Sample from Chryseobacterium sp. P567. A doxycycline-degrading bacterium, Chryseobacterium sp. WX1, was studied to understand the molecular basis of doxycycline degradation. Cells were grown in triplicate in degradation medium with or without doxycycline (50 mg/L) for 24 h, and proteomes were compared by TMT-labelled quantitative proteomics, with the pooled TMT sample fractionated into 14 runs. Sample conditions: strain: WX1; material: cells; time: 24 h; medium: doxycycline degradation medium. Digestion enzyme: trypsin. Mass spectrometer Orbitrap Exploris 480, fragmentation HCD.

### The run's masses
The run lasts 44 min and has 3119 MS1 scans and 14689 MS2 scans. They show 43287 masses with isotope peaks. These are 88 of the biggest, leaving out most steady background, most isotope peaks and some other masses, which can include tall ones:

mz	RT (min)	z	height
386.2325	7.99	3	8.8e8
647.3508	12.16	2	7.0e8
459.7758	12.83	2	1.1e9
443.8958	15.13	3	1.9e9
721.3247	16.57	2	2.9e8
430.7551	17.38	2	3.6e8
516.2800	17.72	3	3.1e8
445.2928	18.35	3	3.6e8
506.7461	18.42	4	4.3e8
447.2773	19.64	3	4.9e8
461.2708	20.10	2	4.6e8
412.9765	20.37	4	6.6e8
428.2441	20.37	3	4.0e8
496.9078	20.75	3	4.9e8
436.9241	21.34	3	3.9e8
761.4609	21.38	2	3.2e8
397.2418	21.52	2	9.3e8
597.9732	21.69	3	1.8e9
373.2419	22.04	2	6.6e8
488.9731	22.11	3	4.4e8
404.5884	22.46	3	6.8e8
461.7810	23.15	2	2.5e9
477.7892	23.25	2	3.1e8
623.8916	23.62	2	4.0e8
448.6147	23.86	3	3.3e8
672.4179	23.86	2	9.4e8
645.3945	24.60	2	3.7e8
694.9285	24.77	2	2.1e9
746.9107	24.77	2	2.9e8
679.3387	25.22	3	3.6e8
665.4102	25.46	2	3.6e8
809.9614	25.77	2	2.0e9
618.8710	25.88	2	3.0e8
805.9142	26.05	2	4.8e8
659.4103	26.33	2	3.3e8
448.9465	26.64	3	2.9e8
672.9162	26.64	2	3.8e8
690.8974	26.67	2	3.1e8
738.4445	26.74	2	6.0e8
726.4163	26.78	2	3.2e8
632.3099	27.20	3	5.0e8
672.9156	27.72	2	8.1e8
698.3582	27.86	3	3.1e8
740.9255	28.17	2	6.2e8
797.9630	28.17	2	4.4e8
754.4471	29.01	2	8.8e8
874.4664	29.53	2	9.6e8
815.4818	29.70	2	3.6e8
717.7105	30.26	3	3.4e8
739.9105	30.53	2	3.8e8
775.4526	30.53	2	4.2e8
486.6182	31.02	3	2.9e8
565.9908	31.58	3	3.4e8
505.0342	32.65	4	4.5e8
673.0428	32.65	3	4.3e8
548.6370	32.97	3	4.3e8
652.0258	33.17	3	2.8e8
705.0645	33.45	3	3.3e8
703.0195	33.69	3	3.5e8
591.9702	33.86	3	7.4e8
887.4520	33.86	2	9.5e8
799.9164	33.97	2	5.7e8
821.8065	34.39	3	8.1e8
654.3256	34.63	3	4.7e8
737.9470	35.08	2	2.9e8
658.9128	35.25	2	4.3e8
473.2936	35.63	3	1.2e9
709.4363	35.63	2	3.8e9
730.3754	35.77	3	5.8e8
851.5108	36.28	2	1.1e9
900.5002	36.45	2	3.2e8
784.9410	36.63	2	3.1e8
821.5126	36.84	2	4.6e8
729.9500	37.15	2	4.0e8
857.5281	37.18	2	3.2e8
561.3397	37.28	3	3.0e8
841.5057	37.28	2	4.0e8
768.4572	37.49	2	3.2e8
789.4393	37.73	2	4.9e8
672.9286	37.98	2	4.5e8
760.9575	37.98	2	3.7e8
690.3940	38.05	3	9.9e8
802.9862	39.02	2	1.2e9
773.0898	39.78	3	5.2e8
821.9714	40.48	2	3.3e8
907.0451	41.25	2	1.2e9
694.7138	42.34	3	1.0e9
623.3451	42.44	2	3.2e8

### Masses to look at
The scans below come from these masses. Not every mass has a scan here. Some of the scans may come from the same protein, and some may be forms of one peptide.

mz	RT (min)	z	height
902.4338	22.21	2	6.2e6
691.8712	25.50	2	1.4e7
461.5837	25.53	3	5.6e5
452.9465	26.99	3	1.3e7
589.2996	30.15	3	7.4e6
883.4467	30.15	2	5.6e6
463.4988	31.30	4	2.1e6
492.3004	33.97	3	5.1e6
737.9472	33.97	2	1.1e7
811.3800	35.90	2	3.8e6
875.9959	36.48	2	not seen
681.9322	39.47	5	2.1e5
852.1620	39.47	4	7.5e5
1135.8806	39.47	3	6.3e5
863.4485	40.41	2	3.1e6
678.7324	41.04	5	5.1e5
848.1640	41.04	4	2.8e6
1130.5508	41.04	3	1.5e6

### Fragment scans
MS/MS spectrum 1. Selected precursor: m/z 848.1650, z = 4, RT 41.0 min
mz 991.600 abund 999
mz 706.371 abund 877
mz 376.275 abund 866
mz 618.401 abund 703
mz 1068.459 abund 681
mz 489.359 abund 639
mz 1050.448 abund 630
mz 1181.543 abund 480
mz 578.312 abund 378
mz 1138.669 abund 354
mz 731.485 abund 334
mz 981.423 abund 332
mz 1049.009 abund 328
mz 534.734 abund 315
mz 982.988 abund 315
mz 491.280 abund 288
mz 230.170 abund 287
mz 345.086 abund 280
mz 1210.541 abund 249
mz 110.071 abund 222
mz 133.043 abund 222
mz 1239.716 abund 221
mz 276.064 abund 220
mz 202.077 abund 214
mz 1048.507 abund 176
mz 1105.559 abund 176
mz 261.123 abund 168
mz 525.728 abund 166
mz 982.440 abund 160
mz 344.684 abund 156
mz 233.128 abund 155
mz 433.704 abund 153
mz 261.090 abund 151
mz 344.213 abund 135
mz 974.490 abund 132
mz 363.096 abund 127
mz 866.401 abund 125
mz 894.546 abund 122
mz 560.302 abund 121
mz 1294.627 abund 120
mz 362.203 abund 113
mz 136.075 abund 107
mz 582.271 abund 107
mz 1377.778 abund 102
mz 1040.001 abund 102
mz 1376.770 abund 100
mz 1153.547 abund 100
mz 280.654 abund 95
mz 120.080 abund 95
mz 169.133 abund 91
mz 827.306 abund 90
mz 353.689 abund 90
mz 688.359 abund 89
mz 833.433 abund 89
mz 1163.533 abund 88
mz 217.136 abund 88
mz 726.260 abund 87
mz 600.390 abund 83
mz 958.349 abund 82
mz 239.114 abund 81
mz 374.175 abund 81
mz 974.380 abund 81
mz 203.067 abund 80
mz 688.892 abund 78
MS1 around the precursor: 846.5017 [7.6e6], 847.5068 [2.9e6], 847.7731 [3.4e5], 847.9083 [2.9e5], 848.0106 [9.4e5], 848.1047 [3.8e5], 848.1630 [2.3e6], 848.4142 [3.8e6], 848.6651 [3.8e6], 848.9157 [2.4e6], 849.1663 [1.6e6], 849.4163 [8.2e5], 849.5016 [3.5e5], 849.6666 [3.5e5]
Fragment ions:
y1 +K(tmt): 376.28
y2 +I: 489.36
y3 +E: 618.40
y4 +I: 731.49
y5 +Y: 894.55
y6 +P: 991.60
y7 +F: 1138.67
y8 +T: 1239.72
y9 +H: 1376.77
y9++: 688.89
y15++: 982.99
y16++ +M: 1048.51
b1 +(tmt)-N: 344.21
b2 +F: 491.28
b3 +S: 578.31
b4 +Q: 706.37
b5 +C(cam): 866.40
b6 +D: 981.42
b7 +S: 1068.46
b8 +L: 1181.54
b9 +L: 1294.63
y3-H2O: 600.39
y16-NH3++: 1040.00
b3-H2O: 560.30
b4-H2O: 688.36
b7-H2O: 1050.45
b8-H2O: 1163.53
a8: 1153.55
int DS: 203.07
int PY-CO: 233.13
int HT: 239.11
int PY: 261.12
int C(cam)D: 276.06
int C(cam)DS-H2O: 345.09
int C(cam)DS: 363.10
immonium H: 110.07
immonium F: 120.08
immonium C(cam): 133.04
immonium Y: 136.08
tag ion: 230.17
y16++ 13C: 1049.01
y9 13C: 1377.78
Peptide: (tmt)-NFSQC(cam)DSLLMGNEC(cam)GAHTFPYIEIK(tmt)
Estimated probability: 0.99
Source protein: Fe-S cluster assembly protein SufB (sufB, A0A411DRQ0, Chryseobacterium indologenes)

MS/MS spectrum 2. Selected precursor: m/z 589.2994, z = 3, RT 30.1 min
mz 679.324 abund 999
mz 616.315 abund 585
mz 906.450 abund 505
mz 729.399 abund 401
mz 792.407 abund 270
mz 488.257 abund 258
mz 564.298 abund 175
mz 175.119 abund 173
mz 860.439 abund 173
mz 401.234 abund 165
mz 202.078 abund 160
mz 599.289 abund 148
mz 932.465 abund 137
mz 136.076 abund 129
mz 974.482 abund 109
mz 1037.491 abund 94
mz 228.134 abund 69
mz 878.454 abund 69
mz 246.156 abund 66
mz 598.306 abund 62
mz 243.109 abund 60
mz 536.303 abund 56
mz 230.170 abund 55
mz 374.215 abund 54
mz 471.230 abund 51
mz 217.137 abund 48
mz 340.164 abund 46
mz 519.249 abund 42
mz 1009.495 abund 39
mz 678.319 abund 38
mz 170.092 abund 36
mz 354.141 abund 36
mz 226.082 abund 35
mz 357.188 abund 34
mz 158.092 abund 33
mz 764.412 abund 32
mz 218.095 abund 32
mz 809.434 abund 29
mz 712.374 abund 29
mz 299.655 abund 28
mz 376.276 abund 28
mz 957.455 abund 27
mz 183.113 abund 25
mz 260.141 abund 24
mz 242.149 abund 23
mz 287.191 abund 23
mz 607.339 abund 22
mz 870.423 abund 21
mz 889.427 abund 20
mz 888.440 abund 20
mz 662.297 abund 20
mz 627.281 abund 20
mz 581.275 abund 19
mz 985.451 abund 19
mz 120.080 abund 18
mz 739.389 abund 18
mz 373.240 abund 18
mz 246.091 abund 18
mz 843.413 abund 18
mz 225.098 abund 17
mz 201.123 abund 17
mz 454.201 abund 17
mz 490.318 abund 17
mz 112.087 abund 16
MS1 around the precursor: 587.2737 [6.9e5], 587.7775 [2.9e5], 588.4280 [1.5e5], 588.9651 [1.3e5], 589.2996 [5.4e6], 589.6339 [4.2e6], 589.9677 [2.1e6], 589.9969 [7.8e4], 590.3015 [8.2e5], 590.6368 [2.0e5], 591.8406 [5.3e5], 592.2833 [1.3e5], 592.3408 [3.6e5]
Fragment ions:
y1 +R: 175.12
y2 +A: 246.16
y3 +Q: 374.22
y4 +N: 488.26
y5 +Q: 616.32
y6 +L: 729.40
y7 +M: 860.44
y8 +N: 974.48
b1 +(tmt)-G: 287.19
b2 +N: 401.23
b3 +Y: 564.30
b4 +D: 679.32
b5 +L: 792.41
b6 +N: 906.45
b7 +M: 1037.49
y1-NH3: 158.09
y3-NH3: 357.19
y4-NH3: 471.23
y5-NH3: 599.29
y6-NH3: 712.37
y7-NH3: 843.41
y8-NH3: 957.46
b4-NH3: 662.30
b6-H2O: 888.44
b6-NH3: 889.43
a2: 373.24
a3: 536.30
a5: 764.41
a6: 878.45
a7: 1009.50
int NM-CO: 218.10
int LN: 228.13
int LQ: 242.15
int QN: 243.11
int NM: 246.09
immonium R-NH3: 112.09
immonium Y: 136.08
tag ion: 230.17
Peptide: (tmt)-GNYDLNMLQNQAR
Estimated probability: 0.99
Source protein: Exonuclease domain-containing protein (EU348_14600, A0A411DPT4, Chryseobacterium indologenes)

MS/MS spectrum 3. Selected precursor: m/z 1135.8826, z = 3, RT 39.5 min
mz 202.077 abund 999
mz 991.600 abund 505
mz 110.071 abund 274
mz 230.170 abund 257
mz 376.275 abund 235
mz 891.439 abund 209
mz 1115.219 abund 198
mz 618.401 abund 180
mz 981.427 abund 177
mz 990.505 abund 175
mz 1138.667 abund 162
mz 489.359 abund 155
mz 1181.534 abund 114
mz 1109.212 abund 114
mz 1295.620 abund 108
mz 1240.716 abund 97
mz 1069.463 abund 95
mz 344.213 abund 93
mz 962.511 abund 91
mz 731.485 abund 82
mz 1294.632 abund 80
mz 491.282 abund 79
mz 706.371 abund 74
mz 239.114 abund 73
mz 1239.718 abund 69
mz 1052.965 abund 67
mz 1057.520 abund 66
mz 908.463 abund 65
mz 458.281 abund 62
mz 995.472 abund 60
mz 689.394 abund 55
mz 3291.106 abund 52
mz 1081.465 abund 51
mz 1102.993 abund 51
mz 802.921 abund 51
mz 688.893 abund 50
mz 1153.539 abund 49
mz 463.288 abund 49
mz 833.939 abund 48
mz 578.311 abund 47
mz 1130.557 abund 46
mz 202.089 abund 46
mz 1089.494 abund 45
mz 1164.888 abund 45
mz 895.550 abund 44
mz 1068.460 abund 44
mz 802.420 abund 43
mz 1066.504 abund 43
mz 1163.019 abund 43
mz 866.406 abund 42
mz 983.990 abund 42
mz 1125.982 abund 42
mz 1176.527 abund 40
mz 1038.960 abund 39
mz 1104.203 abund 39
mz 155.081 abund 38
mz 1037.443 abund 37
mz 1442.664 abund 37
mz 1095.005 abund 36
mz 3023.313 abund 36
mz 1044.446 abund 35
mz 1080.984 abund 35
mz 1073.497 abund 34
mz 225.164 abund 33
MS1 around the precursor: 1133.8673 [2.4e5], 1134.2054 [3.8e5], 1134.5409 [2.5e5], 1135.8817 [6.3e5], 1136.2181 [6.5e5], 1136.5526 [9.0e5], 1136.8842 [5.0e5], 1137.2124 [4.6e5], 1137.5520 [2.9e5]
Compared with scan 1, this peptide measures about 16.00 Da heavier. Recurring here: scan 1's y1, y2, y3, y4, y6, y7, y8 and y9++.
Fragment ions:
y1 +K(tmt): 376.28
y2 +I: 489.36
y3 +E: 618.40
y4 +I: 731.49
y6 +PY: 991.60
y7 +F: 1138.67
y8 +T: 1239.72
y9++ +H: 688.89
b1 +(tmt)-N: 344.21
b2 +F: 491.28
b3 +S: 578.31
b4 +Q: 706.37
b5 +C(cam): 866.41
b6 +D: 981.43
b7 +S: 1068.46
b8 +L: 1181.53
b9 +L: 1294.63
b18-NH3++: 1125.98
a2: 463.29
immonium H: 110.07
tag ion: 230.17
y9++ 13C: 689.39
y8 13C: 1240.72
Peptide: (tmt)-NFSQC(cam)DSLLM(ox)GNEC(cam)GAHTFPYIEIK(tmt)
Estimated probability: 0.99
Source protein: Fe-S cluster assembly protein SufB (sufB, A0A411DRQ0, Chryseobacterium indologenes)

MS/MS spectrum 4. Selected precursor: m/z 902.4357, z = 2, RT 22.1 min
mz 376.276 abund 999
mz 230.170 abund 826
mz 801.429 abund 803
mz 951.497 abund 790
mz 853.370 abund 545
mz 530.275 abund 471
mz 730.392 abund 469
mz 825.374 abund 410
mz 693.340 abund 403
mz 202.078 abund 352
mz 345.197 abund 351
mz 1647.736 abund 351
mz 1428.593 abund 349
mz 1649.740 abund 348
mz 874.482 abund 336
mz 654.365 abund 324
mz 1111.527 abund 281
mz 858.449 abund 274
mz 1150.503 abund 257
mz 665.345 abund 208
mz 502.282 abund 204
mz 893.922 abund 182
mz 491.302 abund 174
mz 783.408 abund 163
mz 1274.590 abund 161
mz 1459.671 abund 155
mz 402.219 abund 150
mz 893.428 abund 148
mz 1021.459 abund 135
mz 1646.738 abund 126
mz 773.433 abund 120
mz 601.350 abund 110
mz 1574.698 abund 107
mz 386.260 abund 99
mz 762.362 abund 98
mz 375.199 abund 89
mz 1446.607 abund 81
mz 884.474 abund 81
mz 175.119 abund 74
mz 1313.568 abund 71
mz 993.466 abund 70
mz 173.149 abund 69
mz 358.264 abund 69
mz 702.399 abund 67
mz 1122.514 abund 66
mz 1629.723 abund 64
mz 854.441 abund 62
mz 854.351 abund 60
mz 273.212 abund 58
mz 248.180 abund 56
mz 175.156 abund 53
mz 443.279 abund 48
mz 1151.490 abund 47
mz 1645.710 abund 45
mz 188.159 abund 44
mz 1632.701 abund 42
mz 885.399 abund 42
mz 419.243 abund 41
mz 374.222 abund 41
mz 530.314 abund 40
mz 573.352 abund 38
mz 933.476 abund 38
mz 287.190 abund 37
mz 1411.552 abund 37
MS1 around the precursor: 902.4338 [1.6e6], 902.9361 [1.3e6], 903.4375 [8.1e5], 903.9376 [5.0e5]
Fragment ions:
y1 +K(tmt): 376.28
y2 +D: 491.30
y3 +Y: 654.37
y4 +E: 783.41
y5 +A: 854.44
y6 +P: 951.50
y7 +C(cam): 1111.53
y8 +Y: 1274.59
y10 +GQ: 1459.67
b1 +(tmt)-D: 345.20
b2 +G: 402.22
b3 +Q: 530.28
b4 +Y: 693.34
b5 +C(cam): 853.37
b7 +PA: 1021.46
b8 +E: 1150.50
b9 +Y: 1313.57
b10 +D: 1428.59
y1-H2O: 358.26
a2: 374.22
a3: 502.28
a4: 665.35
a5: 825.37
a7: 993.47
a8: 1122.51
prec-H2O++: 893.43
prec-NH3++: 893.92
tag ion: 230.17
Peptide: (tmt)-DGQYC(cam)PAEYDK(tmt)
Estimated probability: 0.99
Source protein: T9SS type A sorting domain-containing protein (EU348_20180, A0A411DSR9, Chryseobacterium indologenes)

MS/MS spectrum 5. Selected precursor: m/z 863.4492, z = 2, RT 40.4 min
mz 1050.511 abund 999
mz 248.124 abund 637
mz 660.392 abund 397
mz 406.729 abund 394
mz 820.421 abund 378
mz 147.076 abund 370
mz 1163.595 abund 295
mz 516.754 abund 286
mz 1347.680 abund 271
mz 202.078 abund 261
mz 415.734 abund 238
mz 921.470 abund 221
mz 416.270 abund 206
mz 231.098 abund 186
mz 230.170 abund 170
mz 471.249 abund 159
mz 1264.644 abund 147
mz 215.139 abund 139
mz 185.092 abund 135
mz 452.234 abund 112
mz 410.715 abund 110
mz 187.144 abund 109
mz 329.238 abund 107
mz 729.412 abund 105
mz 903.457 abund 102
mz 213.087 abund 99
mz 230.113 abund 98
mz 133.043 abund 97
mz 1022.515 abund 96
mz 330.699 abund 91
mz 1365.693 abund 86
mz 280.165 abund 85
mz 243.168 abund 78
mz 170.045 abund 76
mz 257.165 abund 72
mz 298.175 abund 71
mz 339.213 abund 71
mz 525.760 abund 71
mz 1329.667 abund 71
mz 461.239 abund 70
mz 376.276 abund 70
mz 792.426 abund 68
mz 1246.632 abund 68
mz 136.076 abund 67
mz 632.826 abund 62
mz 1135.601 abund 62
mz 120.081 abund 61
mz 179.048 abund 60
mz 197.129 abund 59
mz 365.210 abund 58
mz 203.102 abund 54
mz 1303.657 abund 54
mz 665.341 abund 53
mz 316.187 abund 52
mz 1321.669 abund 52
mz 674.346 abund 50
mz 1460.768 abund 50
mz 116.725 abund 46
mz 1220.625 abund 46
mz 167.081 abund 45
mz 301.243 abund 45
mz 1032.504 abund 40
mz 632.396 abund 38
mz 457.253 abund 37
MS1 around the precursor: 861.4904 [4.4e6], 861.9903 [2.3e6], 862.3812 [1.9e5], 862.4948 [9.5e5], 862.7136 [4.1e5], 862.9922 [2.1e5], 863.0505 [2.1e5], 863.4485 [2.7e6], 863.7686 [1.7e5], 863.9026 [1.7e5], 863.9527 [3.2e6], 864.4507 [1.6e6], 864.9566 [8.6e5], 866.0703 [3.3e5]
Fragment ions:
y1 +Q: 147.08
y2 +T: 248.12
b1 +(tmt)-V: 329.24
b2 +S: 416.27
b4 +PF: 660.39
b5 +C(cam): 820.42
b6 +T: 921.47
b7 +E: 1050.51
b8 +L: 1163.60
b9 +T: 1264.64
b10 +T: 1365.69
y2-H2O: 230.11
y2-NH3: 231.10
b6-H2O: 903.46
b7-H2O: 1032.50
b9-H2O: 1246.63
b10-H2O: 1347.68
b11-H2O: 1460.77
a1: 301.24
a4: 632.40
a5: 792.43
a7: 1022.52
a8: 1135.60
int SP-H2O: 167.08
int SP: 185.09
int LT-CO: 187.14
int LT-H2O: 197.13
int TT: 203.10
int LT: 215.14
int LTT-H2O: 298.18
int LTT: 316.19
immonium F: 120.08
immonium C(cam): 133.04
tag ion: 230.17
Peptide: (tmt)-VSPFC(cam)TELTTLTQ
Estimated probability: 0.50
Could also be: (tmt)-VSPFC(cam)TELTTITQ 0.50
These differ only by I and L, which have the same mass.
Source protein: Exonuclease domain-containing protein (EU348_14600, A0A411DPT4, Chryseobacterium indologenes)

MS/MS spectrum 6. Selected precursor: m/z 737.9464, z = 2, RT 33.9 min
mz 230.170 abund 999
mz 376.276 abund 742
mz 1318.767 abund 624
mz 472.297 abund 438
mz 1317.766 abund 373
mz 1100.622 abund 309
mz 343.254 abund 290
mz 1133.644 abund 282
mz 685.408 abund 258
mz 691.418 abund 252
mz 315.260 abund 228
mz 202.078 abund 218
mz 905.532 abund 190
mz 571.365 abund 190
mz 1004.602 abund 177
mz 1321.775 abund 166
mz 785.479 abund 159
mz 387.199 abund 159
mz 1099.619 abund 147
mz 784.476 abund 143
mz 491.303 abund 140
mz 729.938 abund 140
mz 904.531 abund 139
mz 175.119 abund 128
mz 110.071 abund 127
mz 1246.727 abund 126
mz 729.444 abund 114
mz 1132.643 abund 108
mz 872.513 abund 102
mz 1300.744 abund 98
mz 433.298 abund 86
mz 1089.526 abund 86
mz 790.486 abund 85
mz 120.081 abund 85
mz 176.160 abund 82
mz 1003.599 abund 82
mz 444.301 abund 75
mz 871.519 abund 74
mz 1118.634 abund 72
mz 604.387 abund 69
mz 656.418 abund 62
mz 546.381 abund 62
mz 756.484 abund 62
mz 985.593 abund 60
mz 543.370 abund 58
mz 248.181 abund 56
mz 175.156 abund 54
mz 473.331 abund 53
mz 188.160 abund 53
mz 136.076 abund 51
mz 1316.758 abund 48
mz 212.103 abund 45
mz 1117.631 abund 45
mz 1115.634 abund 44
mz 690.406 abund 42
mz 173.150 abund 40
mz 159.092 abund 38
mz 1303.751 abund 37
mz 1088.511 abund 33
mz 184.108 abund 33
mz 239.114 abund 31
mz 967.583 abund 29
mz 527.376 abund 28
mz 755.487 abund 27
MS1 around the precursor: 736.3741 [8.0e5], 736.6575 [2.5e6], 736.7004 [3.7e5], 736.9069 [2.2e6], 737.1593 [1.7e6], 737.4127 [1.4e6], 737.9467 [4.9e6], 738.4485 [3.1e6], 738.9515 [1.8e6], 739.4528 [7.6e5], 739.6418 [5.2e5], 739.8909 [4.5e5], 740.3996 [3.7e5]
Fragment ions:
y1 +K(tmt): 376.28
y2 +D: 491.30
y3 +L: 604.39
y4 +S: 691.42
y5 +V: 790.49
y6 +N: 904.53
y7 +V: 1003.60
y8 +E: 1132.64
b1 +(tmt)-I: 343.25
b2 +E: 472.30
b3 +V: 571.37
b4 +N: 685.41
b5 +V: 784.48
b8 +SLD: 1099.62
y7-H2O: 985.59
a1: 315.26
a2: 444.30
a3: 543.37
a5: 756.48
tag ion: 230.17
Peptide: (tmt)-IEVNVSLDK(tmt)
Estimated probability: 0.99
Source protein: DUF177 domain-containing protein (EU348_01780, A0A411DI49, Chryseobacterium indologenes)

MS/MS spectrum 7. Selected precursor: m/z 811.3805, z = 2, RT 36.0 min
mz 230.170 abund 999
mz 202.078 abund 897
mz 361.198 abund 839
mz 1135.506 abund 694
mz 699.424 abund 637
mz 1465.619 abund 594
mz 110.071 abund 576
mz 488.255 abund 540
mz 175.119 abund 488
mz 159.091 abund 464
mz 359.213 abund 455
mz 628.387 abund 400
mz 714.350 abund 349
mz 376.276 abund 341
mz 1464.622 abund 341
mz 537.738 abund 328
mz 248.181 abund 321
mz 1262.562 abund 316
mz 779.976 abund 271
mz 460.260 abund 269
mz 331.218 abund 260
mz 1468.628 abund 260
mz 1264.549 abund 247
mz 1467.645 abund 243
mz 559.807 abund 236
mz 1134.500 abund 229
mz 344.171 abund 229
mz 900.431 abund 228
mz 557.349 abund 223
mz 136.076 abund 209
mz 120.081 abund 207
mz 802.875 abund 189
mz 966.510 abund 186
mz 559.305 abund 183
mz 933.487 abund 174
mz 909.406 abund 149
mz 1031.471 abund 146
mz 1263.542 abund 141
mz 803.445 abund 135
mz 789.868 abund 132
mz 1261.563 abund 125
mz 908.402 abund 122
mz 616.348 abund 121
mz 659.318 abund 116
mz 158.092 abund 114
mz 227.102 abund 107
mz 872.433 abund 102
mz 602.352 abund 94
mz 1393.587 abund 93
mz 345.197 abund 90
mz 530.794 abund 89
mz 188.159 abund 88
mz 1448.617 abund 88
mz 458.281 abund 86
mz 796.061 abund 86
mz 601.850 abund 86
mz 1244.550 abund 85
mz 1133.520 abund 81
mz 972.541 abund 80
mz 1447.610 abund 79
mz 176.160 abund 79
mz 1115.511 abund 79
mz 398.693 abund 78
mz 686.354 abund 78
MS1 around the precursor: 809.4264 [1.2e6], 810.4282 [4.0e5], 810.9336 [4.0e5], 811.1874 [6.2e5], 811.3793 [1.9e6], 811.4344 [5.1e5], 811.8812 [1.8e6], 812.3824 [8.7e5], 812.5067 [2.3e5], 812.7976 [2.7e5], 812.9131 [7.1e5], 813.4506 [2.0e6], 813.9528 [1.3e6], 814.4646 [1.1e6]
Fragment ions:
y1 +R: 175.12
y2 +W: 361.20
y6: 908.40
y8 +PE: 1134.50
y9 +E: 1263.54
b1 +(tmt)-E: 359.21
b2 +E: 488.26
b4 +PE: 714.35
b5 +W: 900.43
b6 +M: 1031.47
b8 +TE: 1261.56
y1-NH3: 158.09
y2-NH3: 344.17
a1: 331.22
a2: 460.26
a4: 686.35
a5: 872.43
immonium W: 159.09
tag ion: 230.17
Peptide: (tmt)-EEPEWMTEWR
Estimated probability: 0.99
Source protein: Fe-S cluster assembly protein SufB (sufB, A0A411DRQ0, Chryseobacterium indologenes)

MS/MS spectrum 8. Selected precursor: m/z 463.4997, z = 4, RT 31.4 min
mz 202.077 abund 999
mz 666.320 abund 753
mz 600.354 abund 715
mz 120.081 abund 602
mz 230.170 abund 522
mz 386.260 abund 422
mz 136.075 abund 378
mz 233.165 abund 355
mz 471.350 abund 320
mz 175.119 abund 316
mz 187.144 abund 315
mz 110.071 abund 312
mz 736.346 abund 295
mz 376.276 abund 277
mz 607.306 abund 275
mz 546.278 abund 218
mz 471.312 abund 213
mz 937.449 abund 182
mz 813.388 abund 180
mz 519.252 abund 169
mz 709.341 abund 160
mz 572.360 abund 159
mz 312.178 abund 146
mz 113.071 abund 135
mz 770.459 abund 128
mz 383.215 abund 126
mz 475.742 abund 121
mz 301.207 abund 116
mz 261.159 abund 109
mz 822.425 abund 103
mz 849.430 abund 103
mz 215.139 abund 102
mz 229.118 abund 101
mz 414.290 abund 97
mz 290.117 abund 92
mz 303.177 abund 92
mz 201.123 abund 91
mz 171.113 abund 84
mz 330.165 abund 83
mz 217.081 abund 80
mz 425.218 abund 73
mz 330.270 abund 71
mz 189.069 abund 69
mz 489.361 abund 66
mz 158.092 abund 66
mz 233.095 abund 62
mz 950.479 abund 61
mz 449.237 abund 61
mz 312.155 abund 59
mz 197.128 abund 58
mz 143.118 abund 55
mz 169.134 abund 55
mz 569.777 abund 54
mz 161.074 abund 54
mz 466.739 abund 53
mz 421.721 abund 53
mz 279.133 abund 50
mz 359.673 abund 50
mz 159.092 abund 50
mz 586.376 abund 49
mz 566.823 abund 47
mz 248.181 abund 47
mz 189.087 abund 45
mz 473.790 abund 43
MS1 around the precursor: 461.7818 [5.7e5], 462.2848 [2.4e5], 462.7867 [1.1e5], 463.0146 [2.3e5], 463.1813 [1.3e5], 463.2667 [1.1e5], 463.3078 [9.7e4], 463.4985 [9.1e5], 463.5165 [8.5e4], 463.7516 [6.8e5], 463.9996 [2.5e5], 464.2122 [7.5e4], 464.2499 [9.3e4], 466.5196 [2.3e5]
Fragment ions:
y1 +R: 175.12
y2 +H: 312.18
y3 +H: 449.24
y5 +GT: 607.31
y6 +E: 736.35
y7 +L: 849.43
y7++: 425.22
y8 +T: 950.48
y8++: 475.74
y10++ +GM: 569.78
b1 +(tmt)-A: 301.21
b2 +L: 414.29
b3 +G: 471.31
b4 +E: 600.35
b6 +LG: 770.46
y1-NH3: 158.09
y6-H2O++: 359.67
y8-H2O++: 466.74
a4: 572.36
int GMT: 290.12
immonium H: 110.07
tag ion: 230.17
Peptide: (tmt)-ALGELGMTLEGTHHR
Estimated probability: 0.99
Source protein: Exonuclease domain-containing protein (EU348_14600, A0A411DPT4, Chryseobacterium indologenes)

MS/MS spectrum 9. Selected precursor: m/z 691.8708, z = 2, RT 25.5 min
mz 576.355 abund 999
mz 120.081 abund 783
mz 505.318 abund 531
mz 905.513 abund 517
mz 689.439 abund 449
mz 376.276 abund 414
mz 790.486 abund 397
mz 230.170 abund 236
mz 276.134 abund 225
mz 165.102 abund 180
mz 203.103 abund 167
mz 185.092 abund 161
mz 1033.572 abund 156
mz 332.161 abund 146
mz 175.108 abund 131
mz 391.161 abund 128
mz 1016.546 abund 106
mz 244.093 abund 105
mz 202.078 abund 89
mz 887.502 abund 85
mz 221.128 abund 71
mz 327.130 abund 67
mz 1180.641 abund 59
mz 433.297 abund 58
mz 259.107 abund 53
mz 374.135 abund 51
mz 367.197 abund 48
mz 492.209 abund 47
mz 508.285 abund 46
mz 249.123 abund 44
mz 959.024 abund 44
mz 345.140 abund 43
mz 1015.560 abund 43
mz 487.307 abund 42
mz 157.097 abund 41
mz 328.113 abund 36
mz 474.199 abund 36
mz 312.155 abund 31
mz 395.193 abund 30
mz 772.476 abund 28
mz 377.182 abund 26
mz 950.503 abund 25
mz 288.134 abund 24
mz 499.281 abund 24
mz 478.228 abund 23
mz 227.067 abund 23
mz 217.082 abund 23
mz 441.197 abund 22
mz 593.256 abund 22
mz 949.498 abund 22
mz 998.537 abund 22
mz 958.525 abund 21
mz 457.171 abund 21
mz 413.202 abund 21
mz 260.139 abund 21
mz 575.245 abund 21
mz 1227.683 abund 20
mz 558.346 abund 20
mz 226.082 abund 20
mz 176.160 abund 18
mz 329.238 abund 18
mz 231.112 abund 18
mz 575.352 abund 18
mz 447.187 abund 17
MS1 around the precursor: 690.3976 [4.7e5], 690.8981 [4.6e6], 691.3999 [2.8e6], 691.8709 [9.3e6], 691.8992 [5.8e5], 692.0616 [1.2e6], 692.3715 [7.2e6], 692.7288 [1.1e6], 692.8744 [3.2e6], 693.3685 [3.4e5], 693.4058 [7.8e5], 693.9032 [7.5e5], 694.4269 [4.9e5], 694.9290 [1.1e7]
Fragment ions:
y1 +K(tmt): 376.28
y2 +E: 505.32
y3 +A: 576.36
y4 +L: 689.44
y5 +T: 790.49
y6 +D: 905.51
y7 +Q: 1033.57
y8 +F: 1180.64
b2 +TT: 203.10
b4 +FQ: 478.23
b5 +D: 593.26
y2-H2O: 487.31
y3-H2O: 558.35
y5-H2O: 772.48
y6-H2O: 887.50
y7-H2O: 1015.56
y7-NH3: 1016.55
y7-H2O++: 508.29
b2-H2O: 185.09
b3-H2O: 332.16
b5-H2O: 575.25
a2: 175.11
int DT: 217.08
int TF-CO: 221.13
int TF-H2O: 231.11
int QD: 244.09
int TF: 249.12
int FQ: 276.13
int QDT-H2O: 327.13
int QDT: 345.14
int TFQ: 377.18
int FQD: 391.16
int TFQD: 492.21
immonium F: 120.08
tag ion: 230.17
Peptide: TTFQDTLAEK(tmt)
Estimated probability: 0.99
Source protein: Fe-S cluster assembly protein SufB (sufB, A0A411DRQ0, Chryseobacterium indologenes)

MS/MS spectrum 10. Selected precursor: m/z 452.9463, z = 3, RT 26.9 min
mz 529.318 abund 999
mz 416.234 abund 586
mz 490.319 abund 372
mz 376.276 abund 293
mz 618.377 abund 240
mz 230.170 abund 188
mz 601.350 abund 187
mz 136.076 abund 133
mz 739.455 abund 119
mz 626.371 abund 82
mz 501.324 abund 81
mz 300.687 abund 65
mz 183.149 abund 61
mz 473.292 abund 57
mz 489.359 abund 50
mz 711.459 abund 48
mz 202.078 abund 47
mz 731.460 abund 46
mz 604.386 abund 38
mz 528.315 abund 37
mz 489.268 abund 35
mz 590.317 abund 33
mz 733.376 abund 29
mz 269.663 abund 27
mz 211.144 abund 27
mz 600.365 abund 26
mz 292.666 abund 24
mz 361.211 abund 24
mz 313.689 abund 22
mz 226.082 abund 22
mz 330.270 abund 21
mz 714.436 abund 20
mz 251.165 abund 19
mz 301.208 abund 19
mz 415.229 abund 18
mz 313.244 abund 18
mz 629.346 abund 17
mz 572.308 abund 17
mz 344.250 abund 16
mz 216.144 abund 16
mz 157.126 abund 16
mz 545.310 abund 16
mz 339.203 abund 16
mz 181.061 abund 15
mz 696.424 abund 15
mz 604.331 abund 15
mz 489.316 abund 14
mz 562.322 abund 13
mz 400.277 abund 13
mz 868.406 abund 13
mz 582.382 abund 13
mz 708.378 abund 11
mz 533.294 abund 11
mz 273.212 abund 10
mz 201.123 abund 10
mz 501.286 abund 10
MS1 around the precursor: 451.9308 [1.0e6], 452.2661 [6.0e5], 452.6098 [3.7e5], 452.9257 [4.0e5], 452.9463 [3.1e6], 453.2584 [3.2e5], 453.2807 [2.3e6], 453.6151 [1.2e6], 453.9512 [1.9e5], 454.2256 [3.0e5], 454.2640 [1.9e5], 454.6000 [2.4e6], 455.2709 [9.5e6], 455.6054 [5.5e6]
Fragment ions:
y1 +K(tmt): 376.28
y2 +N: 490.32
y3 +Q: 618.38
y4 +L: 731.46
b1 +(tmt)-A: 301.21
b2 +D: 416.23
b3 +I: 529.32
b4 +P: 626.37
b5 +L: 739.46
y2-NH3: 473.29
y3-H2O: 600.37
y3-NH3: 601.35
y4-NH3: 714.44
a1: 273.21
a3: 501.32
a5: 711.46
int IP-CO: 183.15
int IP: 211.14
int PLQ: 339.20
tag ion: 230.17
Peptide: (tmt)-ADIPLQNK(tmt)
Estimated probability: 0.99
Source protein: T9SS type A sorting domain-containing protein (EU348_20180, A0A411DSR9, Chryseobacterium indologenes)

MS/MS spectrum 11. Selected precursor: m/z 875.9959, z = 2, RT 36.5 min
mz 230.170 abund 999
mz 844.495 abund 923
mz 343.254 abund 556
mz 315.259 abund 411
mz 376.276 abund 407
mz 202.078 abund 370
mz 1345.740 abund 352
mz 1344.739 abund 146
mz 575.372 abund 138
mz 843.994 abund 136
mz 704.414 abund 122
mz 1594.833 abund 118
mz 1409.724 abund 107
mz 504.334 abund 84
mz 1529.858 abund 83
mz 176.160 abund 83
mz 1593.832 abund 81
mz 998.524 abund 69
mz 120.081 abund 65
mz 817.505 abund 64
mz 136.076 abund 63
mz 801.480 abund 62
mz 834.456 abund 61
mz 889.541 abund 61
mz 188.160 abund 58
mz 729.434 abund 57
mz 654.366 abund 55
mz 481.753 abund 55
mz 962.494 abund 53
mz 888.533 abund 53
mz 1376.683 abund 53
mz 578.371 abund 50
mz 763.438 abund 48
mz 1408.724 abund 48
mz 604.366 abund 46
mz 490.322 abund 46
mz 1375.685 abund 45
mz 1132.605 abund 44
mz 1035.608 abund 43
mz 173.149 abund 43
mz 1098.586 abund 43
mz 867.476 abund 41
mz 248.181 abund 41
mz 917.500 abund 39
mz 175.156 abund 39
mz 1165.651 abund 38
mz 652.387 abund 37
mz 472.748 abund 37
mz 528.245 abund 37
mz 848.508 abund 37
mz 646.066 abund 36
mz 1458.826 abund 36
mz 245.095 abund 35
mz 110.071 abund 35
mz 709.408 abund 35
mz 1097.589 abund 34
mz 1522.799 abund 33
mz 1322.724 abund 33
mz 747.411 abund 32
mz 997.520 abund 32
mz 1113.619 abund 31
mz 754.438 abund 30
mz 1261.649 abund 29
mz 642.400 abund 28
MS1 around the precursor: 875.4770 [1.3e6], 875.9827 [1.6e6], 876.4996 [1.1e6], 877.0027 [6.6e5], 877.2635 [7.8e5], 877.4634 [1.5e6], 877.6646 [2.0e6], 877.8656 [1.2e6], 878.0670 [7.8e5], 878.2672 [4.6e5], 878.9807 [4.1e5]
Fragment ions:
y1 +K(tmt): 376.28
y2 +Q: 504.33
y3 +A: 575.37
y4 +E: 704.41
y5 +I: 817.51
y6 +A: 888.53
y7 +F: 1035.61
y10 +PM(ox)E: 1408.72
b1 +(tmt)-L: 343.25
y10-CH4SO: 1344.74
b4-CH4SO: 652.39
a1: 315.26
prec-CH4SO++: 843.99
prec-NH3++: 867.48
immonium F: 120.08
tag ion: 230.17
Peptide: (tmt)-LPM(ox)EFAIEAQK(tmt)
Estimated probability: 0.99
Source protein: Fe-S cluster assembly protein SufB (sufB, A0A411DRQ0, Chryseobacterium indologenes)

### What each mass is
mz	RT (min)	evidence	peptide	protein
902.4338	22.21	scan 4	(tmt)-DGQYC(cam)PAEYDK(tmt)	T9SS type A sorting domain-containing protein (A0A411DSR9)
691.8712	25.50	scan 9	TTFQDTLAEK(tmt)	sufB
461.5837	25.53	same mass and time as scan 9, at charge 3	TTFQDTLAEK(tmt)	sufB
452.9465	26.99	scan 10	(tmt)-ADIPLQNK(tmt)	T9SS type A sorting domain-containing protein (A0A411DSR9)
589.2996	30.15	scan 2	(tmt)-GNYDLNMLQNQAR	Exonuclease domain-containing protein (A0A411DPT4)
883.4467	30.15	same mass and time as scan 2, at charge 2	(tmt)-GNYDLNMLQNQAR	Exonuclease domain-containing protein (A0A411DPT4)
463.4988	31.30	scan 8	(tmt)-ALGELGMTLEGTHHR	Exonuclease domain-containing protein (A0A411DPT4)
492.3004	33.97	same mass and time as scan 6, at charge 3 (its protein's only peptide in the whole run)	(tmt)-IEVNVSLDK(tmt)	DUF177 domain-containing protein (A0A411DI49) (rests on one peptide)
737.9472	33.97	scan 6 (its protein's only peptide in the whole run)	(tmt)-IEVNVSLDK(tmt)	DUF177 domain-containing protein (A0A411DI49) (rests on one peptide)
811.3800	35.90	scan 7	(tmt)-EEPEWMTEWR	sufB
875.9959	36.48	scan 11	(tmt)-LPM(ox)EFAIEAQK(tmt)	sufB
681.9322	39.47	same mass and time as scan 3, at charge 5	(tmt)-NFSQC(cam)DSLLM(ox)GNEC(cam)GAHTFPYIEIK(tmt)	sufB
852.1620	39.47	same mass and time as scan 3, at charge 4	(tmt)-NFSQC(cam)DSLLM(ox)GNEC(cam)GAHTFPYIEIK(tmt)	sufB
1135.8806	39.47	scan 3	(tmt)-NFSQC(cam)DSLLM(ox)GNEC(cam)GAHTFPYIEIK(tmt)	sufB
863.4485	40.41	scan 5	(tmt)-VSPFC(cam)TELTTLTQ (I or L uncertain)	Exonuclease domain-containing protein (A0A411DPT4)
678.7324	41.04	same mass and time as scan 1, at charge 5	(tmt)-NFSQC(cam)DSLLMGNEC(cam)GAHTFPYIEIK(tmt)	sufB
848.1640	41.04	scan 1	(tmt)-NFSQC(cam)DSLLMGNEC(cam)GAHTFPYIEIK(tmt)	sufB
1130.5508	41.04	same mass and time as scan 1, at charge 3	(tmt)-NFSQC(cam)DSLLMGNEC(cam)GAHTFPYIEIK(tmt)	sufB

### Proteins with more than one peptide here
- Scans 1, 3, 7, 9 and 11: 4 peptides of Fe-S cluster assembly protein SufB (sufB, A0A411DRQ0, Chryseobacterium indologenes). These scans cover residues 48-57, 140-149, 388-412 and 461-471 of its 482 residues.
- Scans 2, 5 and 8: 3 peptides of Exonuclease domain-containing protein (EU348_14600, A0A411DPT4, Chryseobacterium indologenes). These scans cover residues 59-71, 103-115 and 150-164 of its 183 residues.
- Scans 4 and 10: 2 peptides of T9SS type A sorting domain-containing protein (EU348_20180, A0A411DSR9, Chryseobacterium indologenes). These scans cover residues 104-111 and 289-299 of its 552 residues.